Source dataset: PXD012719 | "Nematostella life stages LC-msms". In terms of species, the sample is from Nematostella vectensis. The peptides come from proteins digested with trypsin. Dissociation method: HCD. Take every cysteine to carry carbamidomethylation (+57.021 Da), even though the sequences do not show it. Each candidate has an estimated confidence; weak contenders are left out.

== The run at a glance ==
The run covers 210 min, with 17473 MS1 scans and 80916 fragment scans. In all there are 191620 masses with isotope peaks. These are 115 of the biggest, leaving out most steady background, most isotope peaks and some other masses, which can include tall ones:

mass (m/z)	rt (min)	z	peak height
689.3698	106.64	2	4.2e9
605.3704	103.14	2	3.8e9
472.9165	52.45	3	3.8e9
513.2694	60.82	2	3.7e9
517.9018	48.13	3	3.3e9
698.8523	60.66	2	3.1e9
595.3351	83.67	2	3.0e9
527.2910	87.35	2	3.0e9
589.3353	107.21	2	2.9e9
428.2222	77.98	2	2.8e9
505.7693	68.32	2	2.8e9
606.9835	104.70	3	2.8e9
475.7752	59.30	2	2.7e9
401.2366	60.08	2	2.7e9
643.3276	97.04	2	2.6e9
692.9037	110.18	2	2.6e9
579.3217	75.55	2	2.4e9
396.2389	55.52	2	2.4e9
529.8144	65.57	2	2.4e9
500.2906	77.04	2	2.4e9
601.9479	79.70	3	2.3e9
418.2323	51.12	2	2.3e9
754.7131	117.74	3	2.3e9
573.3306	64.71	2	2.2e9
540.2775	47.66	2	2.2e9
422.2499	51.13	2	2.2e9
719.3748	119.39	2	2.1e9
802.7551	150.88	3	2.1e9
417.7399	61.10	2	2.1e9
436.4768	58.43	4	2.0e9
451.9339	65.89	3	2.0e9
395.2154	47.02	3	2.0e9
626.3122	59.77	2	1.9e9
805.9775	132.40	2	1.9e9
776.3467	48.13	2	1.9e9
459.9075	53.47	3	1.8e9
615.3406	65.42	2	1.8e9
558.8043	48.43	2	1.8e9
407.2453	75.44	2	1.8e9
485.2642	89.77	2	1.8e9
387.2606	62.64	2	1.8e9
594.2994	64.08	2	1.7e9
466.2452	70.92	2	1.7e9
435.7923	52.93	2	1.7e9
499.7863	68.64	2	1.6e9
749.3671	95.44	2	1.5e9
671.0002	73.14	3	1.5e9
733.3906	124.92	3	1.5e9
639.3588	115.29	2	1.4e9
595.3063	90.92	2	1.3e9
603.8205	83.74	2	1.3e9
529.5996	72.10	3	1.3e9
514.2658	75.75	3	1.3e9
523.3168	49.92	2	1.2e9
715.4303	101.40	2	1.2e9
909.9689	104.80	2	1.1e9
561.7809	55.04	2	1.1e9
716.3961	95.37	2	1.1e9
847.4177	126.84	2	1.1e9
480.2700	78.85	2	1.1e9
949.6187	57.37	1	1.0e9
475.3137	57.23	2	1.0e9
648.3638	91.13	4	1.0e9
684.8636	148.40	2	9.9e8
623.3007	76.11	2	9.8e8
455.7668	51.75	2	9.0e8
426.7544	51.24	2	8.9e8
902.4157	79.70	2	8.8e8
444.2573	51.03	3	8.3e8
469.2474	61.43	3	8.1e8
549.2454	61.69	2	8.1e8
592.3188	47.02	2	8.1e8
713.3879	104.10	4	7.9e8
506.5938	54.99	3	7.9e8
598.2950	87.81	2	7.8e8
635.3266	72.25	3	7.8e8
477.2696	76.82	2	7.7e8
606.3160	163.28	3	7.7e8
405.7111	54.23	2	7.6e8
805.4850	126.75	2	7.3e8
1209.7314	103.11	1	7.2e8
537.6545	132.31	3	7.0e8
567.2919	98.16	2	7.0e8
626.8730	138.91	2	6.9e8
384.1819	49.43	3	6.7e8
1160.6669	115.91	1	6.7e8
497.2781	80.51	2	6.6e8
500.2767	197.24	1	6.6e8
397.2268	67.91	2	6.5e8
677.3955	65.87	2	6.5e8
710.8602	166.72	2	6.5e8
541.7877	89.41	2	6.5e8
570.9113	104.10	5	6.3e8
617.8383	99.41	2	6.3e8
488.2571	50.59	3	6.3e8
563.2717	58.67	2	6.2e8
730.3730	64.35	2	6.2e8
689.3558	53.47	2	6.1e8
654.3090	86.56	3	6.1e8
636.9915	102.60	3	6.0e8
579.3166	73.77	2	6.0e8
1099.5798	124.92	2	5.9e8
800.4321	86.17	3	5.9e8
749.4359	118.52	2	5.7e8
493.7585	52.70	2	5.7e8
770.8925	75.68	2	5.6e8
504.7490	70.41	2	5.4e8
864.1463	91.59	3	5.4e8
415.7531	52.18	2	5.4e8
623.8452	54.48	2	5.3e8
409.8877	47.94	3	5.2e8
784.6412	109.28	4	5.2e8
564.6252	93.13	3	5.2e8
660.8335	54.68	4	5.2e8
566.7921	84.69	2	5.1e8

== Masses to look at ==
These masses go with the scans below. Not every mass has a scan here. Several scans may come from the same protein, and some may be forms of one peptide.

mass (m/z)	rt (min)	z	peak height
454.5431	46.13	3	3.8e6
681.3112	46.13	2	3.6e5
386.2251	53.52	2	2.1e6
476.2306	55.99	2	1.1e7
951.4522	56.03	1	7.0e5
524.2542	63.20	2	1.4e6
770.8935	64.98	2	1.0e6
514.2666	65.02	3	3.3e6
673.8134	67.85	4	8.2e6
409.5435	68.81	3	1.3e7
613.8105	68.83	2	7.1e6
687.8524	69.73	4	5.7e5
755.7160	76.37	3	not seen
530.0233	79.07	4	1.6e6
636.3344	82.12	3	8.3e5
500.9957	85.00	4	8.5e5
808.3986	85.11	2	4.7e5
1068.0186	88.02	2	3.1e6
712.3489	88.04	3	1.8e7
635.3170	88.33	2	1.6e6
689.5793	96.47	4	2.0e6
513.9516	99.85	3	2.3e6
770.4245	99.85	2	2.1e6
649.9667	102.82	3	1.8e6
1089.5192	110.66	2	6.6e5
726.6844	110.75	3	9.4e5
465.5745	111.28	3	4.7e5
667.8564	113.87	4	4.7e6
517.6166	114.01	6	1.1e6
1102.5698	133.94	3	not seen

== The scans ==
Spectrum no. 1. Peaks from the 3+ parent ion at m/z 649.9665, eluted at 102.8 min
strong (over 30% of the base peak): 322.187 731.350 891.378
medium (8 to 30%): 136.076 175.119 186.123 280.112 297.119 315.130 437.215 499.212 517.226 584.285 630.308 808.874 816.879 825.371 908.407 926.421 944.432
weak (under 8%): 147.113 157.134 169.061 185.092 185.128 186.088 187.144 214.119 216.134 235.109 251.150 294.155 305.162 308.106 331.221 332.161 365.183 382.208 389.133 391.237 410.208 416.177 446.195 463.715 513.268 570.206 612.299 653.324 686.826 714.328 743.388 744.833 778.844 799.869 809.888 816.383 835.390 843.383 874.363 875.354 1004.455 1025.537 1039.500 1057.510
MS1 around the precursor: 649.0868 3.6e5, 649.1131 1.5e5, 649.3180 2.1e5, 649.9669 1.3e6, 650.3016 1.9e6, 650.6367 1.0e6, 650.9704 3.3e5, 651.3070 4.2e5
Best match: EGQIKDGDTICFFDFR - 0.99
Protein: 2,3-bisphosphoglycerate-independent phosphoglycerate mutase (NEMVEDRAFT_v1g183697, A7RZB7)
Peak identities: 322.187 = y2, 891.378 = y6, 731.350 = y5, 584.285 = y4, 297.119 = b3-18, 944.432 = b9, 175.119 = y1, 926.421 = b9-18, 280.112 = CF-28 internal, 315.130 = b3, 437.215 = y3, 808.874 = y13-17^2, 825.371 = b8-18, 843.383 = b8, 308.106 = CF internal, 186.088 = GQ internal, 446.195 = y6^2, 305.162 = y2-17, 1039.500 = b10-18, 463.715 = b9-18^2, 1057.510 = b10, 653.324 = b6-18, 169.061 = b2-18, 874.363 = y6-17, 416.177 = KDGD internal, 410.208 = b4-18, 389.133 = DGDT internal, 570.206 = CFFD internal, 714.328 = y5-17

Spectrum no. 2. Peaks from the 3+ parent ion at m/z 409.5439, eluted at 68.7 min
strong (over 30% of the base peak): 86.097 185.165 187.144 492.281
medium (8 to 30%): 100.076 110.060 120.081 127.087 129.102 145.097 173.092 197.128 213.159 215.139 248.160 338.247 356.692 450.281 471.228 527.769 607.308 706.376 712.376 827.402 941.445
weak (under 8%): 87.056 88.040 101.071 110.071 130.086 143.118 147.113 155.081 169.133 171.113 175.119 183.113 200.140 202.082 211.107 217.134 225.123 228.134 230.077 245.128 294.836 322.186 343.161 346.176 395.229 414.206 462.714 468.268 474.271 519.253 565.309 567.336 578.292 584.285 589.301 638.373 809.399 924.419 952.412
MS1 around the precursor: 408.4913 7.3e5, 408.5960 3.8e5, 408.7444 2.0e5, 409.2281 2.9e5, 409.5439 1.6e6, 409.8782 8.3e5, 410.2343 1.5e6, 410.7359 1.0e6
Best match: ATLNDFDRFK - 0.99
Protein: Large ribosomal subunit protein eL14 (NEMVEDRAFT_v1g244001, A7SAM6)
Peak identities: 86.097 = immonium L/I, 187.144 = TL-28 internal, 145.097 = a2, 120.081 = immonium F, 471.228 = y7^2, 941.445 = y7, 827.402 = y6, 527.769 = y8^2, 197.128 = TL-18 internal, 712.376 = y5, 173.092 = b2, 215.139 = TL internal, 129.102 = y1-18, 450.281 = y3, 356.692 = y5^2, 147.113 = y1, 565.309 = y4, 462.714 = y7-17^2, 228.134 = LN internal, 130.086 = y1-17, 414.206 = y6^2, 217.134 = y3-17^2, 924.419 = y7-17, 230.077 = ND internal, 87.056 = immonium N, 578.292 = y9^2, 343.161 = LND internal, 88.040 = immonium D, 519.253 = y8-17^2, 809.399 = y6-18, 155.081 = b2-18, 202.082 = ND-28 internal, 200.140 = LN-28 internal
Looks chimeric with: IVDPFTK (2+, m/z 410.23): 213.159 = b2, 248.160 = y2, 395.229 = y3, 492.281 = y4, 607.308 = y5, 706.376 = y6

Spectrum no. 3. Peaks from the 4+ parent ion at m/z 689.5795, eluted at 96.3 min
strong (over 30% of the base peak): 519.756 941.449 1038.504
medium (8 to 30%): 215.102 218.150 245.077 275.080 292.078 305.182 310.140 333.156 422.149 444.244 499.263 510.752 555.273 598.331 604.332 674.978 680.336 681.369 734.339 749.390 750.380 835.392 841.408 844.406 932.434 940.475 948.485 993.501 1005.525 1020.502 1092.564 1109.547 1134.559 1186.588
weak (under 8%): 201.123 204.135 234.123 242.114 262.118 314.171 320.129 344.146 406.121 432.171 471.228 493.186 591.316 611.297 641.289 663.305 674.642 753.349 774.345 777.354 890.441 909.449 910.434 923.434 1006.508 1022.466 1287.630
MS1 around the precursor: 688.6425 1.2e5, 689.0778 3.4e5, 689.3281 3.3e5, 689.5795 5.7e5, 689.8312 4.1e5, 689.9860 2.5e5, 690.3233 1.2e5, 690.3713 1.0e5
Best match: AIESGKYPFVMCNFAPPDMVGHTGK with an M+2 precursor - 0.98
Protein: 2,3-bisphosphoglycerate-independent phosphoglycerate mutase (NEMVEDRAFT_v1g183697, A7RZB7)
Peak identities: 1038.504 = y10, 519.756 = y10^2, 941.449 = y9, 993.501 = b9, 422.149 = CNF internal, 275.080 = CN internal, 499.263 = y5, 749.390 = b7, 1092.564 = b10, 1109.547 = y11, 510.752 = y10-18^2, 555.273 = y11^2, 1020.502 = y10-18, 844.406 = y8, 598.331 = y6, 305.182 = y3, 310.140 = PPD internal, 333.156 = NFA internal, 292.078 = MC internal, 493.186 = CNFA internal, 262.118 = NF internal, 234.123 = NF-28 internal, 314.171 = b3, 471.228 = y9^2, 406.121 = MCN internal, 923.434 = y9-18, 204.135 = y2

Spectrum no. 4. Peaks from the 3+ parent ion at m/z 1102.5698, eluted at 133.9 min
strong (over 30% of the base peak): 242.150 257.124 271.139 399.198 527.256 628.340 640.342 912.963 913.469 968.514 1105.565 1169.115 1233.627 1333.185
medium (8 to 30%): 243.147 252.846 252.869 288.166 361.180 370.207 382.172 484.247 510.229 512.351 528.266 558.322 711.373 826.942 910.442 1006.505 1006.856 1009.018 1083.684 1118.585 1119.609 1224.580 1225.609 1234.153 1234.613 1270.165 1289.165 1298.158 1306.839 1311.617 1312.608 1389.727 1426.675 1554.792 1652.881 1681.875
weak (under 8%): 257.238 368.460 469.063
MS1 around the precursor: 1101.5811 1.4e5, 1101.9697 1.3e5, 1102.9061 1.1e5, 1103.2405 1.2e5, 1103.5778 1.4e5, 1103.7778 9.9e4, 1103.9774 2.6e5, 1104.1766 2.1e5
Best match: not identified

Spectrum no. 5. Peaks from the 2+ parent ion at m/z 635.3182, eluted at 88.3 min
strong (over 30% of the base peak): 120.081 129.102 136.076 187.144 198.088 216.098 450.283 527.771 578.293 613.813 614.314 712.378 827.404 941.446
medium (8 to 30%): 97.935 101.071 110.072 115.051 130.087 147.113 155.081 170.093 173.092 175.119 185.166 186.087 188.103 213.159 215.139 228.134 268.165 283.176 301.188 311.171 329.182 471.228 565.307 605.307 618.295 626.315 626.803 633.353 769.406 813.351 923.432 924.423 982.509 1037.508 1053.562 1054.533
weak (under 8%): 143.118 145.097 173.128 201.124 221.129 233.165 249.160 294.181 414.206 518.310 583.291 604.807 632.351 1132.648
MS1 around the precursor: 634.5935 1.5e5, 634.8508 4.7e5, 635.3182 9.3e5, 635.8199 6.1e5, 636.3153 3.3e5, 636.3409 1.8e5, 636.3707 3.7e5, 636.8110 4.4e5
Compared with scan 2, the neutral mass is about 43.01 Da heavier. Recurring here: scan 2's y4, y5, y6, y6^2, y7, y7^2, y8^2 and y9^2. Shifted by that mass: that scan's b2 to 216.098.
Best match: [+43.0058]-ATLNDFDRFK - 0.90
Protein: Large ribosomal subunit protein eL14 (NEMVEDRAFT_v1g244001, A7SAM6)
Peak identities: 941.446 = y7, 216.098 = b2, 187.144 = TL-28 internal, 120.081 = immonium F, 198.088 = b2-18, 712.378 = y5, 827.404 = y6, 129.102 = y1-18, 527.771 = y8^2, 578.293 = y9^2, 450.283 = y3, 924.423 = y7-17, 115.051 = b1, 1054.533 = y8, 311.171 = b3-18, 215.139 = TL internal, 626.803 = p-17^2, 147.113 = y1, 471.228 = y7^2, 329.182 = b3, 188.103 = a2, 130.087 = y1-17, 565.307 = y4, 923.432 = y7-18, 228.134 = LN internal, 1037.508 = y8-17, 301.188 = a3, 626.315 = p-18^2, 294.181 = y2, 414.206 = y6^2

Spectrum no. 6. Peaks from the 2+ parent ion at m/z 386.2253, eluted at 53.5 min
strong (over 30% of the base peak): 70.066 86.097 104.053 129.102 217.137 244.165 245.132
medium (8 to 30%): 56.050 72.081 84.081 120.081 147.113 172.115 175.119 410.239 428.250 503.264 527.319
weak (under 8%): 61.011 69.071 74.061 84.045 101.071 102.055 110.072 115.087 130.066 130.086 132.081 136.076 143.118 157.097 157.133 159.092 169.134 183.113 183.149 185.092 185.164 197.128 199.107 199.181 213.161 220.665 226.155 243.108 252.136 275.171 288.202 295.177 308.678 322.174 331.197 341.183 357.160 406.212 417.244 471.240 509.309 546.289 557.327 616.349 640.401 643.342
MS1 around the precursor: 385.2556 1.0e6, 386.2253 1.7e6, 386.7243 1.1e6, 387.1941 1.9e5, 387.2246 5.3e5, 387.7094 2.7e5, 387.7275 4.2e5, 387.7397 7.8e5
Best match: MLVPSPK - 0.99
Protein: 2,3-bisphosphoglycerate-independent phosphoglycerate mutase (NEMVEDRAFT_v1g183697, A7RZB7)
Peak identities: 86.097 = immonium L/I, 217.137 = a2, 104.053 = immonium M, 129.102 = y1-18, 70.066 = immonium P, 245.132 = b2, 244.165 = y2, 428.250 = y4, 72.081 = immonium V, 527.319 = y5, 84.081 = immonium K-17, 410.239 = y4-18, 147.113 = y1, 157.097 = PS-28 internal, 640.401 = y6, 226.155 = y2-18, 185.164 = LV-28 internal, 331.197 = y3, 130.086 = y1-17, 169.134 = VP-28 internal, 509.309 = y5-18, 197.128 = VP internal, 185.092 = PS internal, 213.161 = LV internal

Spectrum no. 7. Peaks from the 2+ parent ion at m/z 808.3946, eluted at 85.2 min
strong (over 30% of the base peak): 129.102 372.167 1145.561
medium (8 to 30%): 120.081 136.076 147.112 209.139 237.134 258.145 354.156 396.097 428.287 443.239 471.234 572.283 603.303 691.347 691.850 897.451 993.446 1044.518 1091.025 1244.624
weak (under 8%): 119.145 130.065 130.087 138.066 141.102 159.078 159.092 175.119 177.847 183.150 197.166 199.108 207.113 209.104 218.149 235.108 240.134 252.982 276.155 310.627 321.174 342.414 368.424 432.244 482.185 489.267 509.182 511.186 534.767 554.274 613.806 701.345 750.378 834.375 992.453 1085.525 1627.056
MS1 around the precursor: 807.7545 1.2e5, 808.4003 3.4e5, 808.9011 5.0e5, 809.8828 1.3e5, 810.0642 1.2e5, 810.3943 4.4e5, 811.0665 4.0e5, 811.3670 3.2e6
Best match: YAHVTFFFNGGVEK - 0.90
Protein: 2,3-bisphosphoglycerate-independent phosphoglycerate mutase (NEMVEDRAFT_v1g183697, A7RZB7)
Peak identities: 372.167 = b3, 1145.561 = y10, 129.102 = y1-18, 147.112 = y1, 209.139 = HV-28 internal, 1244.624 = y11, 237.134 = HV internal, 1044.518 = y9, 471.234 = b4, 120.081 = immonium F, 691.850 = y12^2 13C, 354.156 = b3-18, 897.451 = y8, 691.347 = y12^2, 136.076 = immonium Y, 572.283 = b5, 443.239 = a4, 258.145 = y2-18, 603.303 = y6, 130.087 = y1-17, 750.378 = y7, 489.267 = y5, 207.113 = a2, 276.155 = y2, 209.104 = AH internal, 235.108 = b2, 432.244 = y4, 554.274 = b5-18, 701.345 = b6-18

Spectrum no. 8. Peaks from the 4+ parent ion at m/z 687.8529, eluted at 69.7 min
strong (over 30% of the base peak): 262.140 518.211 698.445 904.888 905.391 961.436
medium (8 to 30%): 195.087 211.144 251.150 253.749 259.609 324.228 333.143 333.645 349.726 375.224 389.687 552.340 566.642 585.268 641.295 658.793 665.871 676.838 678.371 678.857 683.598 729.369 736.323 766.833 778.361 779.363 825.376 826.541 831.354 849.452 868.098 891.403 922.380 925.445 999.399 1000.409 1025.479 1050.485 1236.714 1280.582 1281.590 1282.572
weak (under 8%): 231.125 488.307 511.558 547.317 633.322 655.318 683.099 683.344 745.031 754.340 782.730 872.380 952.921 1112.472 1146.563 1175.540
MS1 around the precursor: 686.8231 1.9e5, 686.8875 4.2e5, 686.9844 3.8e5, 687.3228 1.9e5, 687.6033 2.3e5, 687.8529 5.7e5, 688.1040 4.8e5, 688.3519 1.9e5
Best match: SRYEAEGEKHETDEFLKPIIIDK with an M+1 precursor - 0.99
Protein: 2,3-bisphosphoglycerate-independent phosphoglycerate mutase (NEMVEDRAFT_v1g183697, A7RZB7)
Peak identities: 698.445 = y6, 961.436 = b16^2, 905.391 = b15^2 13C, 904.888 = b15^2, 262.140 = y2, 922.380 = b8, 831.354 = b14^2, 1050.485 = b9, 641.295 = b16^3, 375.224 = y3, 766.833 = b13^2, 211.144 = PI internal, 849.452 = y14^2, 324.228 = PII internal, 585.268 = b10-18^2, 349.726 = y6^2, 826.541 = y7, 736.323 = b6, 683.598 = p-17^4 13C, 658.793 = b11^2, 1025.479 = b17^2, 566.642 = y14^3, 552.340 = PIIID internal, 683.344 = p-17^4, 683.099 = p-18^4, 511.558 = b13^3, 488.307 = y4, 952.921 = b16-17^2

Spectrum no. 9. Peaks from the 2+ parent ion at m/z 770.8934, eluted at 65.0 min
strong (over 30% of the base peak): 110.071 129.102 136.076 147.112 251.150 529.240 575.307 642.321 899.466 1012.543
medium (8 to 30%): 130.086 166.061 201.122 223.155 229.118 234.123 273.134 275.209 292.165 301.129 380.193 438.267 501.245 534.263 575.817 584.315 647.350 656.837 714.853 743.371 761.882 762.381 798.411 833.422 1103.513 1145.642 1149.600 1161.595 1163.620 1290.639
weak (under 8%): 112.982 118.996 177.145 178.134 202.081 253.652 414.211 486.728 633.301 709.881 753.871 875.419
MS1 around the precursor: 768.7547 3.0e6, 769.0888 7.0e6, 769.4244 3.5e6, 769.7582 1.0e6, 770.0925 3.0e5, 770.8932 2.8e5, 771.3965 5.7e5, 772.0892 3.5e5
Best match: DLYHITMTQYKK - 0.99
Protein: 2,3-bisphosphoglycerate-independent phosphoglycerate mutase (NEMVEDRAFT_v1g183697, A7RZB7)
Peak identities: 129.102 = y1-18, 136.076 = immonium Y, 251.150 = HI internal, 110.071 = immonium H, 529.240 = b4, 899.466 = y7, 575.307 = y9^2, 1012.543 = y8, 642.321 = b5, 147.112 = y1, 223.155 = HI-28 internal, 762.381 = p-17^2, 656.837 = y10^2, 201.122 = a2, 1149.600 = y9, 275.209 = y2, 501.245 = a4, 292.165 = YK internal, 130.086 = y1-17, 798.411 = y6, 229.118 = b2, 438.267 = y3, 273.134 = YH-28 internal, 761.882 = p-18^2, 1103.513 = b9, 743.371 = b6, 301.129 = YH internal, 414.211 = LYH internal

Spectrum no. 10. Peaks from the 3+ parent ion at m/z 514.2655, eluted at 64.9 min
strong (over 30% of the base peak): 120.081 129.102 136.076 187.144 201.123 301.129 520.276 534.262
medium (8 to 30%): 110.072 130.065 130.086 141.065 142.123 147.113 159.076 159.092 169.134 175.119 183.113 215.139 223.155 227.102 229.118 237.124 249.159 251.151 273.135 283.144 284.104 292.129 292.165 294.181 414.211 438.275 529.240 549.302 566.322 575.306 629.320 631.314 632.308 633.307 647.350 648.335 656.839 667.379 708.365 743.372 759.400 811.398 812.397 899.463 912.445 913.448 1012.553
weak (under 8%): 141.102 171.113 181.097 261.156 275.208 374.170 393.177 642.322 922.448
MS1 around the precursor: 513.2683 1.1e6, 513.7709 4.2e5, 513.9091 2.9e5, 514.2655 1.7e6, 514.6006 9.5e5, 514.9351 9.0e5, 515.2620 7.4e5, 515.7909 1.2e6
Same neutral mass as scan 9, at another charge and at about the same time. Recurring here: that scan's b6, y1, y2, y3, y7, y8, y9^2 and y10^2.
Best match: DLYHITMTQYKK - 0.99
Protein: 2,3-bisphosphoglycerate-independent phosphoglycerate mutase (NEMVEDRAFT_v1g183697, A7RZB7)
Peak identities: 201.123 = a2, 136.076 = immonium Y, 129.102 = y1-18, 110.072 = immonium H, 147.113 = y1, 667.379 = y5, 656.839 = y10^2, 899.463 = y7, 229.118 = b2, 575.306 = y9^2, 130.086 = y1-17, 743.372 = b6, 1012.553 = y8, 438.275 = y3, 414.211 = LYH internal, 529.240 = b4, 648.335 = y10-17^2, 549.302 = y4-17, 566.322 = y4, 642.322 = b5, 374.170 = b3-18, 275.208 = y2, 393.177 = TQY internal

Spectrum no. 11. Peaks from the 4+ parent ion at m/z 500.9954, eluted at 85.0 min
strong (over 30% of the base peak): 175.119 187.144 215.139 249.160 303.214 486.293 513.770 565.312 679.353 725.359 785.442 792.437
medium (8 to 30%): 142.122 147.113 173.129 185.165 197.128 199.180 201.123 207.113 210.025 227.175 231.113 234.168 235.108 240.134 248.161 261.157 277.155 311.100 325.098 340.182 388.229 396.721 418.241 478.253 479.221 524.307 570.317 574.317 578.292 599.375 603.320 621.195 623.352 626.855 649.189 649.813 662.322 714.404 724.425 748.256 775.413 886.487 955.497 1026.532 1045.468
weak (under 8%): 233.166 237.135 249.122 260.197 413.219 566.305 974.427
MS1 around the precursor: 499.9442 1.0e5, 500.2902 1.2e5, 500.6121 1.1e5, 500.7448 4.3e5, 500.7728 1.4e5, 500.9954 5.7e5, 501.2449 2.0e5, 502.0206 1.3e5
Best match: no reliable match

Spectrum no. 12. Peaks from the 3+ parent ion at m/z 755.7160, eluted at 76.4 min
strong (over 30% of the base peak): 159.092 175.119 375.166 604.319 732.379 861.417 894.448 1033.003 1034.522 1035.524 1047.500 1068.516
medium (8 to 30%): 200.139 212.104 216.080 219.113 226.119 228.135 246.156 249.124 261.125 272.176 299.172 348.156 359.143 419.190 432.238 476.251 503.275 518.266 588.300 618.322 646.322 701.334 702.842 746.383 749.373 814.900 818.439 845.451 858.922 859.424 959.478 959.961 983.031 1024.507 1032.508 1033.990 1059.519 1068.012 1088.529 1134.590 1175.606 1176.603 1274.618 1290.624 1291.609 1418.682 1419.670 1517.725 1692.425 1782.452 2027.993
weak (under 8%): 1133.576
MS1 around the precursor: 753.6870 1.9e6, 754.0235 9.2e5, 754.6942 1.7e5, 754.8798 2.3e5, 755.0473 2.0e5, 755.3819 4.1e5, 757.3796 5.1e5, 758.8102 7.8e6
Best match: KAFEAAQVQDKWEQTAWAR with an M+2 precursor - 0.99
Protein: Large ribosomal subunit protein eL14 (NEMVEDRAFT_v1g244001, A7SAM6)
Peak identities: 1047.500 = y8, 861.417 = y7, 1033.003 = y17^2 13C, 1068.516 = y18^2 13C, 175.119 = y1, 732.379 = y6, 604.319 = y5, 159.092 = immonium W, 894.448 = y15^2, 1068.012 = y18^2, 749.373 = p-17^3, 859.424 = y14^2 13C, 200.139 = b2, 845.451 = b8, 1059.519 = y18-17^2, 746.383 = b7, 588.300 = y9^2, 219.113 = AF internal, 1032.508 = y17^2, 814.900 = y13-17^2, 701.334 = y11-17^2, 1176.603 = y9 13C, 1418.682 = y11, 1088.529 = b10, 1175.606 = y9, 1517.725 = y12, 432.238 = y3, 419.190 = AFEA internal, 503.275 = y4, 246.156 = y2, 348.156 = AFE internal, 618.322 = b6, 299.172 = AQV internal, 476.251 = b4, 858.922 = y14^2, 1290.624 = y10, 228.135 = QV internal

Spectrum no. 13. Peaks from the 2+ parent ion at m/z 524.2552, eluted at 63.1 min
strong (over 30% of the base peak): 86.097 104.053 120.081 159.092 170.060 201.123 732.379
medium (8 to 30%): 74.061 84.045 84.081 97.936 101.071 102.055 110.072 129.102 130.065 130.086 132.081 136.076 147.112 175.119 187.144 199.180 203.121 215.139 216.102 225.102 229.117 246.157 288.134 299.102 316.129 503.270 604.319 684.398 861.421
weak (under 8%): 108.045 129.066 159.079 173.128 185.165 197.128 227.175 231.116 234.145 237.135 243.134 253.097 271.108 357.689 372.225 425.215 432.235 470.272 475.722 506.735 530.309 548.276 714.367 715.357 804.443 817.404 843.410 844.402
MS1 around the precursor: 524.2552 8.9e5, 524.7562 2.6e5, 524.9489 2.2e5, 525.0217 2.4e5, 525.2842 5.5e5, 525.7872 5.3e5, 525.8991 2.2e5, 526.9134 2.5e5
Best match: WEQTAWAR - 0.99
Protein: Large ribosomal subunit protein eL14 (NEMVEDRAFT_v1g244001, A7SAM6)
Peak identities: 159.092 = immonium W, 732.379 = y6, 101.071 = immonium Q, 175.119 = y1, 84.045 = immonium E-18, 861.421 = y7, 604.319 = y5, 316.129 = b2, 246.157 = y2, 102.055 = immonium E, 288.134 = a2, 74.061 = immonium T, 503.270 = y4, 843.410 = y7-18, 432.235 = y3, 844.402 = y7-17, 357.689 = y6-18^2, 715.357 = y6-17, 714.367 = y6-18

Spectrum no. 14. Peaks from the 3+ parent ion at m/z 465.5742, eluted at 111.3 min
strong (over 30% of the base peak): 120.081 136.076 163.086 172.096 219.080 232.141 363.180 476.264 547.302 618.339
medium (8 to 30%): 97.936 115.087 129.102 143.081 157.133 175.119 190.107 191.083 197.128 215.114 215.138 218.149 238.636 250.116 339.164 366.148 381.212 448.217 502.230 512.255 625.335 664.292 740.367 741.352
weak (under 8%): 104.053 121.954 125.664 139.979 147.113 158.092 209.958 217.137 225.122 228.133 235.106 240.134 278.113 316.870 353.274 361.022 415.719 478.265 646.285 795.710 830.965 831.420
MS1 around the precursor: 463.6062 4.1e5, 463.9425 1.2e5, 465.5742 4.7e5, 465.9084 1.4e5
Best match: ELNYGSLAAIMGR - 0.99
Protein: 2,3-bisphosphoglycerate-independent phosphoglycerate mutase (NEMVEDRAFT_v1g183697, A7RZB7)
Peak identities: 363.180 = y3, 547.302 = y5, 476.264 = y4, 618.339 = y6, 136.076 = immonium Y, 232.141 = y2, 339.164 = b3-18, 175.119 = y1, 215.138 = a2, 215.114 = y2-17, 250.116 = NY-28 internal, 448.217 = LNYG internal, 143.081 = AA internal, 115.087 = AA-28 internal, 238.636 = y4^2, 502.230 = b4-18, 664.292 = b6, 225.122 = b2-18, 158.092 = y1-17, 278.113 = NY internal, 646.285 = b6-18, 104.053 = immonium M, 228.133 = LN internal

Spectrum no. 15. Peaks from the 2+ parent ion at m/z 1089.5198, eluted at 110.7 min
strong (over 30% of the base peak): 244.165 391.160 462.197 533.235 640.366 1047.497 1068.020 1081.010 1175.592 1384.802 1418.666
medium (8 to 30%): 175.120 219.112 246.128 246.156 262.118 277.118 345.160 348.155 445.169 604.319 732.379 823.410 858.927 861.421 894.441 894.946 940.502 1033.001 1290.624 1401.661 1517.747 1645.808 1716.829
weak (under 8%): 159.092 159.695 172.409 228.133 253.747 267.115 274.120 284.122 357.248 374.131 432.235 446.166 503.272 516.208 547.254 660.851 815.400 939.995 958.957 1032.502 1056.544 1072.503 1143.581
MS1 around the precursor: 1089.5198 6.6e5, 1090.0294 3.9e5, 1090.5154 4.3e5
Compared with scan 13, this peptide measures about 1130.53 Da heavier. Recurring here: scan 13's y1, y2, y3, y4, y5, y6 and y7.
Best match: [+43.0058]-AFEAAQVQDKWEQTAWAR - 0.85 or anything else - 0.15
Protein: Large ribosomal subunit protein eL14 (NEMVEDRAFT_v1g244001, A7SAM6)
Peak identities: 1081.010 = p-17^2, 462.197 = b4, 391.160 = b3, 1418.666 = y11, 1175.592 = y9, 1047.497 = y8, 533.235 = b5, 1517.747 = y12, 1290.624 = y10, 1716.829 = y14, 894.946 = y15^2 13C, 858.927 = y14^2, 175.120 = y1, 861.421 = y7, 1645.808 = y13, 246.156 = y2, 277.118 = FE internal, 262.118 = b2, 894.441 = y15^2, 732.379 = y6, 604.319 = y5, 1033.001 = y17^2 13C, 348.155 = FEA internal, 1401.661 = y11-17, 823.410 = y13^2, 503.272 = y4, 1032.502 = y17^2, 432.235 = y3, 958.957 = y16^2, 228.133 = QV internal, 159.092 = immonium W

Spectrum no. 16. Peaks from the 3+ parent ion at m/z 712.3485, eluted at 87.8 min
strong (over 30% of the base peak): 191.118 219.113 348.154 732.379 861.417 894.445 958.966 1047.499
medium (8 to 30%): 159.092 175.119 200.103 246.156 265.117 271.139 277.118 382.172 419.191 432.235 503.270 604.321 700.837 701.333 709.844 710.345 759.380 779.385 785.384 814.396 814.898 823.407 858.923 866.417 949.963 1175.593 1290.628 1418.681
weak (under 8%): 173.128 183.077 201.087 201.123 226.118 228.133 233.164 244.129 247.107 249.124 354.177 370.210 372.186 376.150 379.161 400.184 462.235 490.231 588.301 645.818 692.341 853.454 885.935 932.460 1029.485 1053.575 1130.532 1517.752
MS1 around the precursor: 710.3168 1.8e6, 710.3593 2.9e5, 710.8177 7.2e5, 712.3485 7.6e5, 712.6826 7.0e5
Against scan 15, the neutral mass is about 43.00 Da lighter. Shared peaks include that scan's y9, y10, y11, y12, y13^2, y14^2, y15^2 and y16^2. Shifted by that mass: scan 15's b2 to 219.113, b3 to 348.154, b4 to 419.191, b5 to 490.231.
Best match: AFEAAQVQDKWEQTAWAR - 0.99
Protein: Large ribosomal subunit protein eL14 (NEMVEDRAFT_v1g244001, A7SAM6)
Peak identities: 191.118 = a2, 219.113 = b2, 958.966 = y16^2, 861.417 = y7, 348.154 = b3, 894.445 = y15^2, 1047.499 = y8, 732.379 = y6, 858.923 = y14^2, 759.380 = y12^2, 604.321 = y5, 814.898 = y13-17^2, 503.270 = y4, 701.333 = y11-17^2, 175.119 = y1, 1418.681 = y11, 200.103 = AQ internal, 949.963 = y16-18^2, 1290.628 = y10, 159.092 = immonium W, 700.837 = y11-18^2, 1175.593 = y9, 271.139 = AAQ internal, 823.407 = y13^2, 814.396 = y13-18^2, 277.118 = FE internal, 432.235 = y3, 419.191 = b4, 246.156 = y2, 710.345 = y11^2 13C, 709.844 = y11^2, 1029.485 = y8-18, 490.231 = b5, 201.087 = EA internal, 885.935 = y15-17^2, 1517.752 = y12, 645.818 = y10^2, 228.133 = QV internal, 244.129 = DK internal, 183.077 = EA-18 internal, 462.235 = a5, 249.124 = FE-28 internal, 588.301 = y9^2, 400.184 = EAAQ internal, 370.210 = AAQV internal, 372.186 = QDK internal

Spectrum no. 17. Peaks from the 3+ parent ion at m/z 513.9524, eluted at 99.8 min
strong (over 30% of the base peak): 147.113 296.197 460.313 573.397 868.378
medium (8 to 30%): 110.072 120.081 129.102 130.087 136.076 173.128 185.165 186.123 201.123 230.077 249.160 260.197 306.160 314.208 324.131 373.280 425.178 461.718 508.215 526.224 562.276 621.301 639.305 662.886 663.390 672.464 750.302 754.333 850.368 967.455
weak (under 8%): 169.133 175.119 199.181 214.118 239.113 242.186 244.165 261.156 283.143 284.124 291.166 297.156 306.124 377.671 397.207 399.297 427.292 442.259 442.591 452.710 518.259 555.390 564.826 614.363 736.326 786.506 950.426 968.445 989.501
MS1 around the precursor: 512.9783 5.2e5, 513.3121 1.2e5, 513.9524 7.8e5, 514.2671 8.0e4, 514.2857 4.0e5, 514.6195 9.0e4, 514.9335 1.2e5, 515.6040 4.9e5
Best match: GEHTTLDNVISLIK - 0.99
Protein: 2,3-bisphosphoglycerate-independent phosphoglycerate mutase (NEMVEDRAFT_v1g183697, A7RZB7)
Peak identities: 573.397 = y5, 460.313 = y4, 868.378 = b8, 147.113 = y1, 296.197 = ISL-18 internal, 260.197 = y2, 201.123 = IS internal, 129.102 = y1-18, 314.208 = ISL internal, 754.333 = b7, 110.072 = immonium H, 130.087 = y1-17, 508.215 = b5-18, 621.301 = b6-18, 526.224 = b5, 850.368 = b8-18, 672.464 = y6, 324.131 = b3, 639.305 = b6, 230.077 = DN internal, 373.280 = y3, 173.128 = IS-28 internal, 967.455 = b9, 186.123 = NV-28 internal, 425.178 = b4, 427.292 = ISLI internal, 736.326 = b7-18, 786.506 = y7, 950.426 = b9-17, 377.671 = b7^2, 242.186 = y2-18, 239.113 = HT internal, 214.118 = NV internal, 555.390 = y5-18, 306.124 = b3-18

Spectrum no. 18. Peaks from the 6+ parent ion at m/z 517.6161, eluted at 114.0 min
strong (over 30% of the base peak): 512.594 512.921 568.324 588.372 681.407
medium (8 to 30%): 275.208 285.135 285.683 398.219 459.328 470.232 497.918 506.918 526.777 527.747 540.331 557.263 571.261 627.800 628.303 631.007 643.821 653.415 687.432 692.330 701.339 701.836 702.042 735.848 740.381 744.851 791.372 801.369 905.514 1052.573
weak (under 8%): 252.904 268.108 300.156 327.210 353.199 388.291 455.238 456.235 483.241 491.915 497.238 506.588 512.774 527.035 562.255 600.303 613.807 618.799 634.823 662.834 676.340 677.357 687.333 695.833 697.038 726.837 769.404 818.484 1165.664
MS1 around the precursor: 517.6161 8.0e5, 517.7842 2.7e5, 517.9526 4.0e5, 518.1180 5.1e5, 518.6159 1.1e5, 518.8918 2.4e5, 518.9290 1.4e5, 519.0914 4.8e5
Best match: FHLLGLISDGGVHSHINHLFSMVEALKK with an M+1 precursor - 0.95
Protein: 2,3-bisphosphoglycerate-independent phosphoglycerate mutase (NEMVEDRAFT_v1g183697, A7RZB7)
Peak identities: 681.407 = b6, 568.324 = b5, 588.372 = y5, 1052.573 = y9, 459.328 = y4, 653.415 = a6, 285.135 = b2, 740.381 = y20^3, 905.514 = y8, 398.219 = b3, 687.432 = y6, 275.208 = y2, 540.331 = a5, 702.042 = y19^3, 631.007 = y16^3, 285.683 = y5-18^2, 818.484 = y7, 769.404 = y21^3, 300.156 = VEA internal, 388.291 = y3, 1165.664 = y10

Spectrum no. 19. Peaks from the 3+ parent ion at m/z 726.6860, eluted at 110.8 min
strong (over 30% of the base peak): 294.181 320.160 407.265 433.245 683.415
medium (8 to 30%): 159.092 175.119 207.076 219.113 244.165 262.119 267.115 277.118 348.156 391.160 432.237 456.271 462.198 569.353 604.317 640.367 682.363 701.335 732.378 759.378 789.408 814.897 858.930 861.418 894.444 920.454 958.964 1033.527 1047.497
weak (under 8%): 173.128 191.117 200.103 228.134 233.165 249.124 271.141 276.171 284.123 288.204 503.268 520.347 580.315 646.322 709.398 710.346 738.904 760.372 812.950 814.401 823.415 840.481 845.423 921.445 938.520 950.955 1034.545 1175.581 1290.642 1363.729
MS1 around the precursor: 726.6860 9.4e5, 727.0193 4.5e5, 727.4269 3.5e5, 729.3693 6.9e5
Same neutral mass as scan 15, at another charge and at about the same time. Recurring here: scan 15's y7, y8, y9, y10, y13^2, y14^2, y15^2 and y16^2.
Best match: [+43.0058]-AFEAAQVQDKWEQTAWAR - 0.85 or anything else - 0.15
Protein: Large ribosomal subunit protein eL14 (NEMVEDRAFT_v1g244001, A7SAM6)
Peak identities: 894.444 = y15^2, 858.930 = y14^2, 391.160 = b3, 732.378 = y6, 262.119 = b2, 175.119 = y1, 861.418 = y7, 1047.497 = y8, 958.964 = y16^2, 462.198 = b4, 814.897 = y13-17^2, 604.317 = y5, 701.335 = y11-17^2, 348.156 = FEA internal, 432.237 = y3, 759.378 = y12^2, 159.092 = immonium W, 823.415 = y13^2, 814.401 = y13-18^2, 503.268 = y4, 1290.642 = y10, 760.372 = b7, 1175.581 = y9, 271.141 = AAQ internal

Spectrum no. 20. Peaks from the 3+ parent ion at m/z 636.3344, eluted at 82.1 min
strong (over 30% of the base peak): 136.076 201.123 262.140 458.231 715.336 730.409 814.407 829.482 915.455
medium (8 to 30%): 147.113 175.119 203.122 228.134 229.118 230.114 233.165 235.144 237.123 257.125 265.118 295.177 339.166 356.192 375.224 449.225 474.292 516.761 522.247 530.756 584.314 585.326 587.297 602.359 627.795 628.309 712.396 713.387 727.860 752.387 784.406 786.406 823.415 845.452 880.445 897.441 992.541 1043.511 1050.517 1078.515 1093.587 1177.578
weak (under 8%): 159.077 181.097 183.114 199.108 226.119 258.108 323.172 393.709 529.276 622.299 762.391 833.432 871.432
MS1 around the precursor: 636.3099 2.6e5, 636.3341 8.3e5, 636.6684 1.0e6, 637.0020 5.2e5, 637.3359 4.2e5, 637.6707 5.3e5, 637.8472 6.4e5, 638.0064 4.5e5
Best match: DTRPTSGVTYVQQVIDK - 0.99
Protein: 2,3-bisphosphoglycerate-independent phosphoglycerate mutase (NEMVEDRAFT_v1g183697, A7RZB7)
Peak identities: 136.076 = immonium Y, 814.407 = b8, 730.409 = y6, 829.482 = y7, 201.123 = VT internal, 715.336 = b7, 915.455 = b9, 262.140 = y2, 458.231 = b9^2, 897.441 = b9-18, 237.123 = TY-28 internal, 1078.515 = b10, 992.541 = y8, 713.387 = y6-17, 147.113 = y1, 474.292 = y4, 375.224 = y3, 228.134 = VQ internal, 786.406 = a8, 356.192 = VQQ internal, 449.225 = b9-18^2, 265.118 = TY internal, 1093.587 = y9, 229.118 = ID internal, 585.326 = y5-17, 257.125 = QQ internal, 712.396 = y6-18, 1177.578 = b11, 530.756 = b10-18^2, 1050.517 = a10, 181.097 = PT-18 internal, 183.114 = VT-18 internal, 199.108 = PT internal

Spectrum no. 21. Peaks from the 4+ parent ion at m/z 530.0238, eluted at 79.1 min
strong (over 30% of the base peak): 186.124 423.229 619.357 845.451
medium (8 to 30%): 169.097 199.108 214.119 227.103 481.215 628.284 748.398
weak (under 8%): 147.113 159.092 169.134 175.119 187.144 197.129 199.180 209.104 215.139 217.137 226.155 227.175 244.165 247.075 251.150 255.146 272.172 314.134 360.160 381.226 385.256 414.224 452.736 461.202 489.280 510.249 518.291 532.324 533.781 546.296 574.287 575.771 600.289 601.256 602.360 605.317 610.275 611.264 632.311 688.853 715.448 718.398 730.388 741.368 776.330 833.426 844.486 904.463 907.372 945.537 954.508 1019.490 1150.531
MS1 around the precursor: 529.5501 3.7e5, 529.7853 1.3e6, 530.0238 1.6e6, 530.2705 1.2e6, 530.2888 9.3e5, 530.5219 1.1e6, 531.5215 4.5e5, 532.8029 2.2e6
Best match: HATGNFIIIMDADLSHHPK - 0.90
Protein: Dolichol-phosphate mannosyltransferase subunit 1 (NEMVEDRAFT_v1g168415, A7SAL0)
Peak identities: 628.284 = b6, 481.215 = b5, 575.771 = y10^2, 741.368 = b7, 244.165 = y2, 688.853 = y12^2, 632.311 = y11^2, 1019.490 = y9, 1150.531 = y10, 600.289 = a6, 209.104 = b2, 718.398 = y6, 452.736 = y8^2, 381.226 = y3, 510.249 = y9^2, 605.317 = y5, 147.113 = y1, 833.426 = y7, 904.463 = y8, 226.155 = y2-18, 610.275 = b6-18

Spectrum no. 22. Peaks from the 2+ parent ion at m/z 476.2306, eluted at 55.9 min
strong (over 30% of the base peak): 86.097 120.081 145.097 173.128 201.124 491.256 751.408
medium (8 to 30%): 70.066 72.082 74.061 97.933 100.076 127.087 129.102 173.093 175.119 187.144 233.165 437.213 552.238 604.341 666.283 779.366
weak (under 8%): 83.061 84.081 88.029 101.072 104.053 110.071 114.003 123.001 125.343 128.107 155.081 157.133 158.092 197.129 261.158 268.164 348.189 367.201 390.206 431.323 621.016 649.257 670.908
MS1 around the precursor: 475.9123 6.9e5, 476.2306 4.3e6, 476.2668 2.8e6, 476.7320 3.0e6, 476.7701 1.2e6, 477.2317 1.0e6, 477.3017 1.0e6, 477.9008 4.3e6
Compared with scan 2, this peptide measures about 275.16 Da lighter. Shared peaks include that scan's b2. Shifted by that mass: that scan's y3 to 175.119 (y1 here), y5 to 437.213 (y3 here), y6 to 552.238 (y4 here), y7 to 666.283 (y5 here).
Best match: ATLNDFDR - 0.99
Protein: Large ribosomal subunit protein eL14 (NEMVEDRAFT_v1g244001, A7SAM6)
Peak identities: 86.097 = immonium L/I, 120.081 = immonium F, 145.097 = a2, 175.119 = y1, 666.283 = y5, 173.093 = b2, 552.238 = y4, 779.366 = y6, 74.061 = immonium T, 437.213 = y3, 155.081 = b2-18, 649.257 = y5-17, 268.164 = b3-18, 158.092 = y1-17

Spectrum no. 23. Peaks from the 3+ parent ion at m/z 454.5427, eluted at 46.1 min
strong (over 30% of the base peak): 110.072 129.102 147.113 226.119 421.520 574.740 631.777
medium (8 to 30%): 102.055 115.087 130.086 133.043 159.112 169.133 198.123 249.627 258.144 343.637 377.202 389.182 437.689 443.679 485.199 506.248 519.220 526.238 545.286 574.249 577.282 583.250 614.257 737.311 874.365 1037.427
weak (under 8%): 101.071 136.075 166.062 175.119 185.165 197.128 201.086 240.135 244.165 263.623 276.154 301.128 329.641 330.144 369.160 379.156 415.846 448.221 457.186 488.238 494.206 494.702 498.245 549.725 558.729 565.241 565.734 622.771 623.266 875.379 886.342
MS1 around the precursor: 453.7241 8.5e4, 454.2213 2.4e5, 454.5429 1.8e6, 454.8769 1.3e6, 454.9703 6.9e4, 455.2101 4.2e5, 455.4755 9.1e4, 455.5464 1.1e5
Best match: VPQYHCAETEK - 0.99
Protein: 2,3-bisphosphoglycerate-independent phosphoglycerate mutase (NEMVEDRAFT_v1g183697, A7RZB7)
Peak identities: 421.520 = y10^3, 631.777 = y10^2, 226.119 = PQ internal, 129.102 = y1-18, 147.113 = y1, 110.072 = immonium H, 574.740 = y9-17^2, 130.086 = y1-17, 1037.427 = y8, 574.249 = y9-18^2, 737.311 = y6, 874.365 = y7, 377.202 = y3, 437.689 = y7^2, 519.220 = y8^2, 198.123 = PQ-28 internal, 169.133 = a2, 577.282 = y5, 583.250 = y9^2, 102.055 = immonium E, 389.182 = PQY internal, 133.043 = immonium C(cam), 506.248 = y4, 526.238 = PQYH internal, 258.144 = y2-18, 623.266 = y10-17^2, 136.075 = immonium Y, 622.771 = y10-18^2, 197.128 = b2, 301.128 = YH internal, 488.238 = y4-18, 201.086 = AE internal, 101.071 = immonium Q, 369.160 = y6^2, 276.154 = y2

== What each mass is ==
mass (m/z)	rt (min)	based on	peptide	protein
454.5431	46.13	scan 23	VPQYHCAETEK	2,3-bisphosphoglycerate-independent phosphoglycerate mutase (A7RZB7)
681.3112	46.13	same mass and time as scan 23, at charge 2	VPQYHCAETEK	2,3-bisphosphoglycerate-independent phosphoglycerate mutase (A7RZB7)
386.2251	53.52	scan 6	MLVPSPK	2,3-bisphosphoglycerate-independent phosphoglycerate mutase (A7RZB7)
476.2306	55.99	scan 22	ATLNDFDR	Large ribosomal subunit protein eL14 (A7SAM6)
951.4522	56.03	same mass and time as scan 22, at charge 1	ATLNDFDR	Large ribosomal subunit protein eL14 (A7SAM6)
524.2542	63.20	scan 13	WEQTAWAR	Large ribosomal subunit protein eL14 (A7SAM6)
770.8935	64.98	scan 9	DLYHITMTQYKK	2,3-bisphosphoglycerate-independent phosphoglycerate mutase (A7RZB7)
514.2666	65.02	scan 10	DLYHITMTQYKK	2,3-bisphosphoglycerate-independent phosphoglycerate mutase (A7RZB7)
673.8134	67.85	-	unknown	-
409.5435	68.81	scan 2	ATLNDFDRFK	Large ribosomal subunit protein eL14 (A7SAM6)
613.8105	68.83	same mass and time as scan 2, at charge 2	ATLNDFDRFK	Large ribosomal subunit protein eL14 (A7SAM6)
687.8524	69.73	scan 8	SRYEAEGEKHETDEFLKPIIIDK with an M+1 precursor	2,3-bisphosphoglycerate-independent phosphoglycerate mutase (A7RZB7)
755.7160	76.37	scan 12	KAFEAAQVQDKWEQTAWAR with an M+2 precursor	Large ribosomal subunit protein eL14 (A7SAM6)
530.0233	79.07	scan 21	HATGNFIIIMDADLSHHPK	Dolichol-phosphate mannosyltransferase subunit 1 (A7SAL0)
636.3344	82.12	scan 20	DTRPTSGVTYVQQVIDK	2,3-bisphosphoglycerate-independent phosphoglycerate mutase (A7RZB7)
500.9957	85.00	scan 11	unknown	-
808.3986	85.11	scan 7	YAHVTFFFNGGVEK	2,3-bisphosphoglycerate-independent phosphoglycerate mutase (A7RZB7)
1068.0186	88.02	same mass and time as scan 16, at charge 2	AFEAAQVQDKWEQTAWAR	Large ribosomal subunit protein eL14 (A7SAM6)
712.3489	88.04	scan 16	AFEAAQVQDKWEQTAWAR	Large ribosomal subunit protein eL14 (A7SAM6)
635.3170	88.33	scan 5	[+43.0058]-ATLNDFDRFK	Large ribosomal subunit protein eL14 (A7SAM6)
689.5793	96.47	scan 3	AIESGKYPFVMCNFAPPDMVGHTGK with an M+2 precursor	2,3-bisphosphoglycerate-independent phosphoglycerate mutase (A7RZB7)
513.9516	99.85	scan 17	GEHTTLDNVISLIK	2,3-bisphosphoglycerate-independent phosphoglycerate mutase (A7RZB7)
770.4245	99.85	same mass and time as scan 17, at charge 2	GEHTTLDNVISLIK	2,3-bisphosphoglycerate-independent phosphoglycerate mutase (A7RZB7)
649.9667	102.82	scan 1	EGQIKDGDTICFFDFR	2,3-bisphosphoglycerate-independent phosphoglycerate mutase (A7RZB7)
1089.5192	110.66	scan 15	[+43.0058]-AFEAAQVQDKWEQTAWAR	Large ribosomal subunit protein eL14 (A7SAM6)
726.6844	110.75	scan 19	[+43.0058]-AFEAAQVQDKWEQTAWAR	Large ribosomal subunit protein eL14 (A7SAM6)
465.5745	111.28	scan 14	ELNYGSLAAIMGR	2,3-bisphosphoglycerate-independent phosphoglycerate mutase (A7RZB7)
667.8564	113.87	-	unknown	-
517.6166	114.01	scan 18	FHLLGLISDGGVHSHINHLFSMVEALKK with an M+1 precursor	2,3-bisphosphoglycerate-independent phosphoglycerate mutase (A7RZB7)
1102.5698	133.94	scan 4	unknown	-

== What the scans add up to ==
- Scans 1, 3, 6, 7, 8, 9, 10, 14, 17, 18, 20 and 23: 11 peptides of 2,3-bisphosphoglycerate-independent phosphoglycerate mutase (NEMVEDRAFT_v1g183697, A7RZB7). These scans cover residues 115-142, 158-174, 177-189, 214-266, 291-302, 328-352, 360-366 and 388-412 of its 515 residues.
- Scans 2, 5, 12, 13, 15, 16, 19 and 22: 5 peptides of Large ribosomal subunit protein eL14 (NEMVEDRAFT_v1g244001, A7SAM6). These scans cover residues 75-93 and 102-111 of its 136 residues.